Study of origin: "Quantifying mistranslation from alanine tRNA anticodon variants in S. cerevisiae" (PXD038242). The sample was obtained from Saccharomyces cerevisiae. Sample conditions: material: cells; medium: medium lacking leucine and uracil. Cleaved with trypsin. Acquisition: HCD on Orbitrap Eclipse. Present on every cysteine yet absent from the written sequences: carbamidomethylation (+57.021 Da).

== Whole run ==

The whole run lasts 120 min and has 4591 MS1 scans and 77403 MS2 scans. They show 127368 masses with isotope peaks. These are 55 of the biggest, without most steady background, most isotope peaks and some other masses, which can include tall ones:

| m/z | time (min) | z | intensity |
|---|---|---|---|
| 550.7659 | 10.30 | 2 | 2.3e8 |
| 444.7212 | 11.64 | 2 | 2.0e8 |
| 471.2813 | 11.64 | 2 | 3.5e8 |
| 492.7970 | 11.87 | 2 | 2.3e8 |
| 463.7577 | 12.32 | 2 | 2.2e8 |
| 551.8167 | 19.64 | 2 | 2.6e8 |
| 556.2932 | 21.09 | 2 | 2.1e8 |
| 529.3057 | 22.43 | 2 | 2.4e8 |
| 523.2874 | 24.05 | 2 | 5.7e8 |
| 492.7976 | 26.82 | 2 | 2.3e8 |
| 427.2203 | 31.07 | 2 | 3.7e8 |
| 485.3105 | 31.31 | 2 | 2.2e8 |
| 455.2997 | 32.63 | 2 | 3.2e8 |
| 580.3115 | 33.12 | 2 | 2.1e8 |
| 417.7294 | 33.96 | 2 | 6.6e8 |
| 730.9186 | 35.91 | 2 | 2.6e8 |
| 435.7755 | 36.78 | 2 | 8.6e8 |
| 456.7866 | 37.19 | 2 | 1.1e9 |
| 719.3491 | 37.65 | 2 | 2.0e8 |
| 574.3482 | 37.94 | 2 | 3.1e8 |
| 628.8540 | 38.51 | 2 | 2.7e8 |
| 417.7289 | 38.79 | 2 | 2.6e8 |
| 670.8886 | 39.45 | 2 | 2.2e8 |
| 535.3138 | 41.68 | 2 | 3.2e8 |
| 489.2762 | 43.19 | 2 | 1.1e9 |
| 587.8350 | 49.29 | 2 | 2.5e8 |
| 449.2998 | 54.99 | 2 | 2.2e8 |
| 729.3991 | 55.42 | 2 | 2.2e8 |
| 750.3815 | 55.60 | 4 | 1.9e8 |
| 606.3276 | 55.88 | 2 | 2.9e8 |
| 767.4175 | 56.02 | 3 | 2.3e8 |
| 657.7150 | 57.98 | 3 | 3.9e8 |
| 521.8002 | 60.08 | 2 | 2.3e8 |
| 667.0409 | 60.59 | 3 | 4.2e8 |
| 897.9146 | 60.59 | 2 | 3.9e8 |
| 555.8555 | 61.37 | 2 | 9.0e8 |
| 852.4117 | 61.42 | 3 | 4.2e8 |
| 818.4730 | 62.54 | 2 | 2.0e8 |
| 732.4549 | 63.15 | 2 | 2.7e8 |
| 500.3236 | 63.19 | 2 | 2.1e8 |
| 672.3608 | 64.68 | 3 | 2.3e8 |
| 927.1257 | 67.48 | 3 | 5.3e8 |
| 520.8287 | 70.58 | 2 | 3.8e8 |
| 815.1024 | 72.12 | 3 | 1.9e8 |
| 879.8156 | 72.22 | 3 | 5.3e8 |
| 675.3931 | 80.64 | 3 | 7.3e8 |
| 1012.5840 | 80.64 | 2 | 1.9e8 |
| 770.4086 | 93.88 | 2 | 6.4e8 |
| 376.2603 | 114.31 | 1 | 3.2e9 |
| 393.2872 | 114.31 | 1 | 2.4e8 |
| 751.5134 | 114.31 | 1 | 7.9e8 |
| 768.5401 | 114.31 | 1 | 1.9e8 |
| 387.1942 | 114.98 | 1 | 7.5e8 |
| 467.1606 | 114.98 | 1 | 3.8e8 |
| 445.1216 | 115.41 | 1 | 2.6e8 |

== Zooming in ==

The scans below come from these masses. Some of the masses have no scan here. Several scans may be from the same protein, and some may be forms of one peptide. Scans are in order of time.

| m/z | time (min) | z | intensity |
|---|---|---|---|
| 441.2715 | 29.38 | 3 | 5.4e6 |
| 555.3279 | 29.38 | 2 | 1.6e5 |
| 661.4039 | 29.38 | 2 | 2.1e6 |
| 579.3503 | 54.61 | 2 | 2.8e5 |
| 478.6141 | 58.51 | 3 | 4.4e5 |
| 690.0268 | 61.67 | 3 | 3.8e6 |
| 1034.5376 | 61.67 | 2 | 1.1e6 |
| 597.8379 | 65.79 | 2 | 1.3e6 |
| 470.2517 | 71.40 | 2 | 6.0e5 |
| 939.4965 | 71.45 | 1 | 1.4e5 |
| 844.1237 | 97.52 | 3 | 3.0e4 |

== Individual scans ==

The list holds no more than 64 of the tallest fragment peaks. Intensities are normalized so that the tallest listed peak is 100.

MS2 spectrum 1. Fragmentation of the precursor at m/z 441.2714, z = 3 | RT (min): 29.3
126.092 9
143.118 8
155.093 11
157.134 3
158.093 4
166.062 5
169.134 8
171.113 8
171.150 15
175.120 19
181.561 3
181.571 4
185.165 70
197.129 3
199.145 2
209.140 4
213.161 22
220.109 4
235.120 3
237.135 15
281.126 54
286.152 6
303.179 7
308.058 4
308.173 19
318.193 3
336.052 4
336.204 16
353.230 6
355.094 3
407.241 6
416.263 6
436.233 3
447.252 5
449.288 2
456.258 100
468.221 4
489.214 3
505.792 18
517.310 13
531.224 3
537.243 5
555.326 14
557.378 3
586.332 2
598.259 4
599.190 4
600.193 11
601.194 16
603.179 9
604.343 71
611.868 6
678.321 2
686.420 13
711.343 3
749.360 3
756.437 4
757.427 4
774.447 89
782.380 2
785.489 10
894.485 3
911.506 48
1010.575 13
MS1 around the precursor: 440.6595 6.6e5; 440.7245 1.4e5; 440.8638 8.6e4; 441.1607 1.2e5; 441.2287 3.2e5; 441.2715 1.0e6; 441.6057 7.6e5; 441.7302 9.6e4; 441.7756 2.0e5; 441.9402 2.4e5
Top hit: VIVVHK(+42.01)STIQR
Match confidence: 0.99
Protein: Isocitrate dehydrogenase [NAD] subunit 2, mitochondrial (IDH2, P28241)
Fragment ions: imm(K(ac)-NH3) at 126.092, imm(K(ac)) at 143.118, y1-NH3 at 158.093, VV-CO internal at 171.150, y1 at 175.120, a2 at 185.165, VV internal at 199.145, VH-CO internal at 209.140, b2 at 213.161, VH internal at 237.135, y2-NH3 at 286.152, y2 at 303.179, HK(+42.01) internal at 308.173, VVH internal at 336.204, VHK(+42.01) internal at 407.241, y3 at 416.263, y7-H2O++ at 447.252, IVVH internal at 449.288, y7++ at 456.258, y8++ at 505.792, y4 at 517.310, y9++ at 555.326, y5-H2O at 586.332, y5 at 604.343, y10++ at 611.868, y6-H2O at 756.437, y6-NH3 at 757.427, y6 at 774.447, y7-NH3 at 894.485, y7 at 911.506, y8 at 1010.575

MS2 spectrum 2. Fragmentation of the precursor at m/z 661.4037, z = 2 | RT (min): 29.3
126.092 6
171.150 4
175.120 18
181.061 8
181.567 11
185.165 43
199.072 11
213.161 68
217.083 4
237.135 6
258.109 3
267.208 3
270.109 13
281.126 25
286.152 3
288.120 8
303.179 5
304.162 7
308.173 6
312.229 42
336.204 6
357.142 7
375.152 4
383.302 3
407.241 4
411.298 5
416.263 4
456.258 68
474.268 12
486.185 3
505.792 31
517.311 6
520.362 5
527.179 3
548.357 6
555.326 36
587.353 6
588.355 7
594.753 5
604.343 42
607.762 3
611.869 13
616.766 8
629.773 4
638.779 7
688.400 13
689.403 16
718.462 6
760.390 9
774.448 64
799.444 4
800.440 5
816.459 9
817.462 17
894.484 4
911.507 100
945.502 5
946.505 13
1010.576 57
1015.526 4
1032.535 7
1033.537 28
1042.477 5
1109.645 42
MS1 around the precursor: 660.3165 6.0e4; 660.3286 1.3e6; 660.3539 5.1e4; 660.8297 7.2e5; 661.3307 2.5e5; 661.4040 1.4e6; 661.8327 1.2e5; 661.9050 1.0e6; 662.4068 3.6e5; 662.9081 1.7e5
The same neutral mass as scan 1, at another charge and at about the same time. Shared peaks include scan 1's y5, y6, y7, y7++, y8, y8++, y9++ and y10++.
Top hit: VIVVHK(+42.01)STIQR
Match confidence: 0.99
Protein: Isocitrate dehydrogenase [NAD] subunit 2, mitochondrial (IDH2, P28241)
Fragment ions: imm(K(ac)-NH3) at 126.092, y1 at 175.120, a2 at 185.165, b2 at 213.161, VH internal at 237.135, y2-NH3 at 286.152, y2 at 303.179, HK(+42.01) internal at 308.173, b3 at 312.229, VVH internal at 336.204, a4 at 383.302, VHK(+42.01) internal at 407.241, b4 at 411.298, y3 at 416.263, y7++ at 456.258, y8++ at 505.792, y4 at 517.311, a5 at 520.362, b5 at 548.357, y9++ at 555.326, y5 at 604.343, y10++ at 611.869, b6 at 718.462, y6 at 774.448, y7-NH3 at 894.484, y7 at 911.507, y8 at 1010.576, y9 at 1109.645

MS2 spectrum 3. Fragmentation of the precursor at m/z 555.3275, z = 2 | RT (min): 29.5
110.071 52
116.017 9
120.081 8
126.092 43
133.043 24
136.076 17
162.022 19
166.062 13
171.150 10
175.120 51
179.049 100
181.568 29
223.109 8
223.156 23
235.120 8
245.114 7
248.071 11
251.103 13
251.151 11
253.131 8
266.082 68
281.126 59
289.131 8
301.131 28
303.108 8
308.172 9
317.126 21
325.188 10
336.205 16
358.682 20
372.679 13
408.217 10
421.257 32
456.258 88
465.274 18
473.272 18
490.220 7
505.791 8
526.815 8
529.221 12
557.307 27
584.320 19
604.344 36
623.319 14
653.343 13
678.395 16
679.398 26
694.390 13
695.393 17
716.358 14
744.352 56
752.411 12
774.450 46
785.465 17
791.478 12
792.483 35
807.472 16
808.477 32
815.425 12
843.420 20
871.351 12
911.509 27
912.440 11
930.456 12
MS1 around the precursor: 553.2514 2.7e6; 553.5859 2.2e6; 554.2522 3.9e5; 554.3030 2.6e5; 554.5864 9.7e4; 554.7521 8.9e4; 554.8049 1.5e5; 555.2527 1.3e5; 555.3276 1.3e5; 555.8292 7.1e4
Against scan 1, this peptide measures about 212.15 Da lighter. The two peak together, so the shorter may have broken off the longer in the ion source. Recurring here: scan 1's y1, y5, y6, y7, y7++ and y8++.
Top hit: VVHK(+42.01)STIQR
Match confidence: 0.99
Protein: Isocitrate dehydrogenase [NAD] subunit 2, mitochondrial (IDH2, P28241)
Fragment ions: imm(H) at 110.071, imm(K(ac)-NH3) at 126.092, a2 at 171.150, y1 at 175.120, b3 at 336.205, y7++ at 456.258, y8++ at 505.791, y5 at 604.344, b6 at 694.390, y6 at 774.450, b7 at 807.472, y7 at 911.509

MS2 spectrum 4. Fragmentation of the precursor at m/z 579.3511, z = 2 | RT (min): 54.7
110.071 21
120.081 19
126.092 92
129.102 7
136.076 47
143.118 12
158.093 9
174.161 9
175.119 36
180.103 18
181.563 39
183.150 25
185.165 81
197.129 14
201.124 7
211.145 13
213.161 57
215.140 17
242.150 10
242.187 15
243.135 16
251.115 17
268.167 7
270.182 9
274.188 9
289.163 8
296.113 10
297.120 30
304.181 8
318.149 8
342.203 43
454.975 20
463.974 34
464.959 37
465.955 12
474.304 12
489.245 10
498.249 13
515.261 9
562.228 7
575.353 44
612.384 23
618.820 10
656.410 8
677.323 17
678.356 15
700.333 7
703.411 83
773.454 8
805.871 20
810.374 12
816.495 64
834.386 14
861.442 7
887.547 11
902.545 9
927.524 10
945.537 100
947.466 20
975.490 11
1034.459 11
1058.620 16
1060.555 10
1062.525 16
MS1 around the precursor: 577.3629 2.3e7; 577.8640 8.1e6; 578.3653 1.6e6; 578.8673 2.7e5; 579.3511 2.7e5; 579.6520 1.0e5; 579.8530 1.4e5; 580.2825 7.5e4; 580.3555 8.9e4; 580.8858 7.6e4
Top hit: VLEIQTSLVR
Match confidence: 0.99
Protein: Exosome complex component SKI6 (SKI6, P46948)
Fragment ions: y1-NH3 at 158.093, y1 at 175.119, a2 at 185.165, b2 at 213.161, y2 at 274.188, b3 at 342.203, y4 at 474.304, y5 at 575.353, y6 at 703.411, y7 at 816.495, y8-H2O at 927.524, y8 at 945.537, y9 at 1058.620

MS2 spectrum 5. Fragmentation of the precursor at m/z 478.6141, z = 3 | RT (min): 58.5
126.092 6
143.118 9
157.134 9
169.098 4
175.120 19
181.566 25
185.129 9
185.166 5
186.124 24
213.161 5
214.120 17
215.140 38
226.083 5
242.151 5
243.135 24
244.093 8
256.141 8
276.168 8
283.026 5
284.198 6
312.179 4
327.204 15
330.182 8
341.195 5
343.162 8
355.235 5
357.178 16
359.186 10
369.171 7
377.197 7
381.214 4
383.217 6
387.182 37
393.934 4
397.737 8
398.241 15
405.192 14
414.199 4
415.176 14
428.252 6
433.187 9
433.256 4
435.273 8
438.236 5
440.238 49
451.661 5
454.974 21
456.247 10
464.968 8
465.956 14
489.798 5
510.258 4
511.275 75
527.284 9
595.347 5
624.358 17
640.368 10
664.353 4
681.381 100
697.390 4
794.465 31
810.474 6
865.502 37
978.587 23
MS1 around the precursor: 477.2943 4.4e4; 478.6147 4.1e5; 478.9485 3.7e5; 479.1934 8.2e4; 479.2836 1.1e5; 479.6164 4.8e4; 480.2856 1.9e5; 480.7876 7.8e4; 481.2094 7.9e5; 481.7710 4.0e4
Top hit: LENVLAIGIAGAHR
Match confidence: 0.99
Protein: Exosome complex component SKI6 (SKI6, P46948)
Fragment ions: LA-CO internal at 157.134, y1 at 175.120, LA internal at 185.129, VL-CO internal at 185.166, NV-CO internal at 186.124, VL internal at 213.161, NV internal at 214.120, a2 at 215.140, EN-H2O internal at 226.083, AIG internal at 242.151, b2 at 243.135, EN internal at 244.093, y5++ at 256.141, VLA internal at 284.198, y2 at 312.179, NVL internal at 327.204, y7++ at 341.195, ENV internal at 343.162, LAIG internal at 355.235, b3 at 357.178, y3 at 383.217, y8++ at 397.737, NVLA internal at 398.241, a4 at 428.252, y9++ at 433.256, b4-H2O at 438.236, y4 at 440.238, b4 at 456.247, y10++ at 489.798, y5 at 511.275, y6 at 624.358, b6 at 640.368, y7-NH3 at 664.353, y7 at 681.381, y8 at 794.465, b8 at 810.474, y9 at 865.502, y10 at 978.587

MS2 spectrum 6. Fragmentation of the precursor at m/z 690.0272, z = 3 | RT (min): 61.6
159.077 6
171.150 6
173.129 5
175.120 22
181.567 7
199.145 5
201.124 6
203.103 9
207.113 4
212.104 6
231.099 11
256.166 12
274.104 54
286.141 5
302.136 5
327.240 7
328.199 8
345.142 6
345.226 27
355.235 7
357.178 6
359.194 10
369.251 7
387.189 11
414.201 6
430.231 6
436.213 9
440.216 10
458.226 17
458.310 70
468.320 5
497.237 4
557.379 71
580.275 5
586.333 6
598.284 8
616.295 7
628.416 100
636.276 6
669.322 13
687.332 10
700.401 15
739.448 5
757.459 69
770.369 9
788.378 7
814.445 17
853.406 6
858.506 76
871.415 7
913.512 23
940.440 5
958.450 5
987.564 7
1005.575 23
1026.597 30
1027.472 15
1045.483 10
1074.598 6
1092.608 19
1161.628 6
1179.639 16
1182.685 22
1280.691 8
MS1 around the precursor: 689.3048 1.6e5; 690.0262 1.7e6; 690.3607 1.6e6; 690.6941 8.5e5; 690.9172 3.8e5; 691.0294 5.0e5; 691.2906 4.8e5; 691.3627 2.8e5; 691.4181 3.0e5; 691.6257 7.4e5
Top hit: TGDLAGTATTSSFTEAVIK(+42.01)R
Match confidence: 0.99
Protein: Isocitrate dehydrogenase [NAD] subunit 2, mitochondrial (IDH2, P28241)
Fragment ions: b2 at 159.077, y1 at 175.120, TT internal at 203.103, TE internal at 231.099, b3 at 274.104, GDL internal at 286.141, TEA internal at 302.136, y2-NH3 at 328.199, y2 at 345.226, GDLA internal at 357.178, a4 at 359.194, b4 at 387.189, a5 at 430.231, b5-H2O at 440.216, b5 at 458.226, y3 at 458.310, b6-H2O at 497.237, y4 at 557.379, b7-H2O at 598.284, b7 at 616.295, y5 at 628.416, b8-H2O at 669.322, b8 at 687.332, y6-H2O at 739.448, y6 at 757.459, b9-H2O at 770.369, b9 at 788.378, y7 at 858.506, b10-H2O at 871.415, b11-H2O at 958.450, y8-H2O at 987.564, y8 at 1005.575, b12-H2O at 1045.483, y9-H2O at 1074.598, y9 at 1092.608, y10-H2O at 1161.628, y10 at 1179.639, y11 at 1280.691
Likely also present: VVGVIVNPVSIER (2+, m/z 690.92): b2 at 199.145, b3 at 256.166, b4 at 355.235, b5 at 468.320, y6 at 700.401, y7 at 814.445, y8 at 913.512, y9 at 1026.597, y11 at 1182.685

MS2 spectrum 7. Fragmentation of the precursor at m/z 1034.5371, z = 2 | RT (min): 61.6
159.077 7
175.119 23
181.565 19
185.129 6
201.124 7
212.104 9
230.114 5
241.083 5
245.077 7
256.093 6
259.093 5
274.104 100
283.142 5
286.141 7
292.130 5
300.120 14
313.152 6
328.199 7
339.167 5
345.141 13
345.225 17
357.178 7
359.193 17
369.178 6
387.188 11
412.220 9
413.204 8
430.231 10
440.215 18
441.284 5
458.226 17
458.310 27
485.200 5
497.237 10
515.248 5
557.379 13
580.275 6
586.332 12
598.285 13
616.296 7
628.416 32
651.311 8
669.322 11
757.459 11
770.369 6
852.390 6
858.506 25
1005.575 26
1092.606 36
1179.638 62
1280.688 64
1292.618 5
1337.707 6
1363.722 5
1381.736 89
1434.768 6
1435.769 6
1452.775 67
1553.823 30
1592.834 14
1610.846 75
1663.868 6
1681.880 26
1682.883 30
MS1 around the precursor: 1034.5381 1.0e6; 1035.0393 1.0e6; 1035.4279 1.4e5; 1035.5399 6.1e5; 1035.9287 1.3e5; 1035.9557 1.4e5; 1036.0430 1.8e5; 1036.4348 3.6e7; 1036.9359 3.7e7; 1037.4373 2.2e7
Same neutral mass as scan 6, in a different charge state and at about the same time. The peaks in common include scan 6's y4, y5, y6, y7, y8, y9, y10 and y11.
Top hit: TGDLAGTATTSSFTEAVIK(+42.01)R
Match confidence: 0.99
Protein: Isocitrate dehydrogenase [NAD] subunit 2, mitochondrial (IDH2, P28241)
Fragment ions: b2 at 159.077, y1 at 175.119, LA internal at 185.129, AGT-H2O internal at 212.104, AGT internal at 230.114, b3-H2O at 256.093, b3 at 274.104, GDL internal at 286.141, y2-NH3 at 328.199, y2 at 345.225, GDLA internal at 357.178, a4 at 359.193, b4-H2O at 369.178, b4 at 387.188, a5 at 430.231, b5-H2O at 440.215, y3-NH3 at 441.284, b5 at 458.226, y3 at 458.310, b6-H2O at 497.237, b6 at 515.248, y4 at 557.379, b7-H2O at 598.285, b7 at 616.296, y5 at 628.416, b8-H2O at 669.322, y6 at 757.459, b9-H2O at 770.369, y7 at 858.506, y8 at 1005.575, y9 at 1092.606, y10 at 1179.638, y11 at 1280.688, y12-H2O at 1363.722, y12 at 1381.736, y13-H2O at 1434.768, y13-H2O isotope at 1435.769, y13 at 1452.775, y14 at 1553.823, y15-H2O at 1592.834, y15 at 1610.846, y16-H2O at 1663.868, y16 at 1681.880, y16 isotope at 1682.883

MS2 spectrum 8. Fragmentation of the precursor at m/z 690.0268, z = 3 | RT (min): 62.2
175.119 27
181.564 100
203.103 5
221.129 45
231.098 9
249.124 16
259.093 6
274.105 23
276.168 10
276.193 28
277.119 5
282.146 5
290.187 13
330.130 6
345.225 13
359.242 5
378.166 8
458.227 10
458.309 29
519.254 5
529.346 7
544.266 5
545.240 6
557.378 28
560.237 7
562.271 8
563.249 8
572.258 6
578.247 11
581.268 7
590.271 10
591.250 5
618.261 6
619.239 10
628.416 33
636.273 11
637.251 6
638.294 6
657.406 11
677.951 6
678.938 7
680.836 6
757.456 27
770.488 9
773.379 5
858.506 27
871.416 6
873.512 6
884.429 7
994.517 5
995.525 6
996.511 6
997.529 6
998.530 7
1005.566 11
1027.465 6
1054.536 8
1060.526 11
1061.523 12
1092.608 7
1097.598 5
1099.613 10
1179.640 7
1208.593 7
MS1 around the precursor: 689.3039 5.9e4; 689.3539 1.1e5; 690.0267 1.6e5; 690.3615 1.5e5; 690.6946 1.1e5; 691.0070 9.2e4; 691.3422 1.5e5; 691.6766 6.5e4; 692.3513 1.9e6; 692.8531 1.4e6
The same neutral mass as scan 7, in a different charge state. Recurring here: scan 7's y3, y4, y5, y6, y7, y8, y9 and y10.
Top hit: TGDLAGTATTSSFTEAVIK(+42.01)R
Match confidence: 0.99
Protein: Isocitrate dehydrogenase [NAD] subunit 2, mitochondrial (IDH2, P28241)
Fragment ions: y1 at 175.119, b3 at 274.105, y2 at 345.225, FTE internal at 378.166, b5 at 458.227, y3 at 458.309, y4 at 557.378, y5 at 628.416, y6 at 757.456, y7 at 858.506, b10-H2O at 871.416, y8 at 1005.566, y9 at 1092.608, y10 at 1179.640

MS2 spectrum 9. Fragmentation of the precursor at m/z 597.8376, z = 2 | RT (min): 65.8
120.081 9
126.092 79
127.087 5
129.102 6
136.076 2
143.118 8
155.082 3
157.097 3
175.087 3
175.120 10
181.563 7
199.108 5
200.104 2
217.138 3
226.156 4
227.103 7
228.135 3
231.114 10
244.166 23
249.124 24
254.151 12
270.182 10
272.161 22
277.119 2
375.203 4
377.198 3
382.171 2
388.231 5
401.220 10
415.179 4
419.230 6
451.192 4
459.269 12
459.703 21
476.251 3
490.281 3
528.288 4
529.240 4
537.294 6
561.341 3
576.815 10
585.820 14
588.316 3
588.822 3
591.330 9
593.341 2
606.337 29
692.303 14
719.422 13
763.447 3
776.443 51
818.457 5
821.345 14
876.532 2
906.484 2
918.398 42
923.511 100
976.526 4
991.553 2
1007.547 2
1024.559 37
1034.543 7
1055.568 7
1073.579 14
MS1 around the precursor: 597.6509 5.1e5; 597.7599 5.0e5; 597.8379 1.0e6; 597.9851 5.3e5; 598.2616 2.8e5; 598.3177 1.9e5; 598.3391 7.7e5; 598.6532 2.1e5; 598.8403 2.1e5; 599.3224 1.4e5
Top hit: K(+42.01)TFGLFANVR
Match confidence: 0.99
Protein: Isocitrate dehydrogenase [NAD] subunit 2, mitochondrial (IDH2, P28241)
Fragment ions: imm(F) at 120.081, imm(K(ac)-NH3) at 126.092, a1 at 143.118, y1 at 175.120, TF-H2O internal at 231.114, a2 at 244.166, TF internal at 249.124, b2-H2O at 254.151, b2 at 272.161, y3 at 388.231, b3-H2O at 401.220, b3 at 419.230, y4 at 459.269, b4 at 476.251, y5 at 606.337, y6 at 719.422, y7 at 776.443, y8-NH3 at 906.484, y8 at 923.511, y9 at 1024.559

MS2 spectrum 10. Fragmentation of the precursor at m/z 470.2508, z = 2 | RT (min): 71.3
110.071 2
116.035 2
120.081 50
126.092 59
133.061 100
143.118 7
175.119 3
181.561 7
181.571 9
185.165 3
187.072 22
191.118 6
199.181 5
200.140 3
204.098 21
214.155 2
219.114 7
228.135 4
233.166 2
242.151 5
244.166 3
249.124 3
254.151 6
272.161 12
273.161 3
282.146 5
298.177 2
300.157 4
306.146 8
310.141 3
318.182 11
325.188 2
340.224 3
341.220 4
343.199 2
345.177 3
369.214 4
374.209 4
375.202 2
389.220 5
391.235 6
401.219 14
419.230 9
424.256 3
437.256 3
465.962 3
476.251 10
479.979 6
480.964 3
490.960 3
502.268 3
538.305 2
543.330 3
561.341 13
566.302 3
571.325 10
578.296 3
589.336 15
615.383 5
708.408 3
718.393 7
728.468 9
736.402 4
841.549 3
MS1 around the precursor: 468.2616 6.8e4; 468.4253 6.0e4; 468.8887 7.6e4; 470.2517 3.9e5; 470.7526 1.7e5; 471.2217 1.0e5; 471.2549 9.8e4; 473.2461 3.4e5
Against scan 9, the neutral mass is about 255.17 Da lighter. Shared peaks include that scan's b2, b3 and b4. Moved by the same mass: that scan's y3 to 133.061 (y1 here), y4 to 204.098 (y2 here).
Top hit: K(+42.01)TFGLFAN
Match confidence: 0.99
Protein: Isocitrate dehydrogenase [NAD] subunit 2, mitochondrial (IDH2, P28241)
Fragment ions: y1-NH3 at 116.035, imm(F) at 120.081, imm(K(ac)-NH3) at 126.092, y1 at 133.061, a1 at 143.118, y2-NH3 at 187.072, FA-CO internal at 191.118, y2 at 204.098, FA internal at 219.114, a2 at 244.166, TF internal at 249.124, b2-H2O at 254.151, b2 at 272.161, TFG internal at 306.146, FGL internal at 318.182, GLFA internal at 389.220, a3 at 391.235, b3-H2O at 401.219, b3 at 419.230, b4 at 476.251, a5 at 561.341, b5-H2O at 571.325, b5 at 589.336, a6 at 708.408, b6-H2O at 718.393, b6 at 736.402

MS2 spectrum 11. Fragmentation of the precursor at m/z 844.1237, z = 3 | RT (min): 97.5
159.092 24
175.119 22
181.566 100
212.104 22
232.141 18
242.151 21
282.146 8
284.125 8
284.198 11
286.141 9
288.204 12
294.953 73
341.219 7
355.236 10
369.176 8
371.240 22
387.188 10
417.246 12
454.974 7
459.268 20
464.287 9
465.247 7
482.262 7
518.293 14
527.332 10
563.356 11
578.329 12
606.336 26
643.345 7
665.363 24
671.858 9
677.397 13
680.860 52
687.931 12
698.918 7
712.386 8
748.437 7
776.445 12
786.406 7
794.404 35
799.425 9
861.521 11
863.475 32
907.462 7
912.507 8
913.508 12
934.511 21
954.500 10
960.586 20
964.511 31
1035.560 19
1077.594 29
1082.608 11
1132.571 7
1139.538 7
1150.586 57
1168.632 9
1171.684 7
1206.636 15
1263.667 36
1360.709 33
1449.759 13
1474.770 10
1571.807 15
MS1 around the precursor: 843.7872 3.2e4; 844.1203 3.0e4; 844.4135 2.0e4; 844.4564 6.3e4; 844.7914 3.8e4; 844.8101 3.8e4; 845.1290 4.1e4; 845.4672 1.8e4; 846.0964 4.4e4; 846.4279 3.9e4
Top hit: no confident match

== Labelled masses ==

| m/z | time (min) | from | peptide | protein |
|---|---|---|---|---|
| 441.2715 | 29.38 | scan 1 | VIVVHK(+42.01)STIQR | IDH2 |
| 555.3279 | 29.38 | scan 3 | VVHK(+42.01)STIQR | IDH2 |
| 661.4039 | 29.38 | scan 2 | VIVVHK(+42.01)STIQR | IDH2 |
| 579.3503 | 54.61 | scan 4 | VLEIQTSLVR | SKI6 |
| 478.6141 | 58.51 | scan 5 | LENVLAIGIAGAHR | SKI6 |
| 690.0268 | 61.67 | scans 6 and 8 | TGDLAGTATTSSFTEAVIK(+42.01)R | IDH2 |
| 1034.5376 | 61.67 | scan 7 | TGDLAGTATTSSFTEAVIK(+42.01)R | IDH2 |
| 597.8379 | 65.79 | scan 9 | K(+42.01)TFGLFANVR | IDH2 |
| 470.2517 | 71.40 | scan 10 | K(+42.01)TFGLFAN | IDH2 |
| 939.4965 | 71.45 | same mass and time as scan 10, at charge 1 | K(+42.01)TFGLFAN | IDH2 |
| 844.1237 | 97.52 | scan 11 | unknown | - |

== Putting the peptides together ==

- Scans 1, 2, 3, 6, 7, 8, 9 and 10: 5 peptides of Isocitrate dehydrogenase [NAD] subunit 2, mitochondrial (IDH2, P28241). These scans cover residues 120-129, 199-209 and 349-368 of its 369 residues.
- Scans 4 and 5: 2 peptides of Exosome complex component SKI6 (SKI6, P46948). These scans cover residues 97-106 and 210-223 of its 246 residues.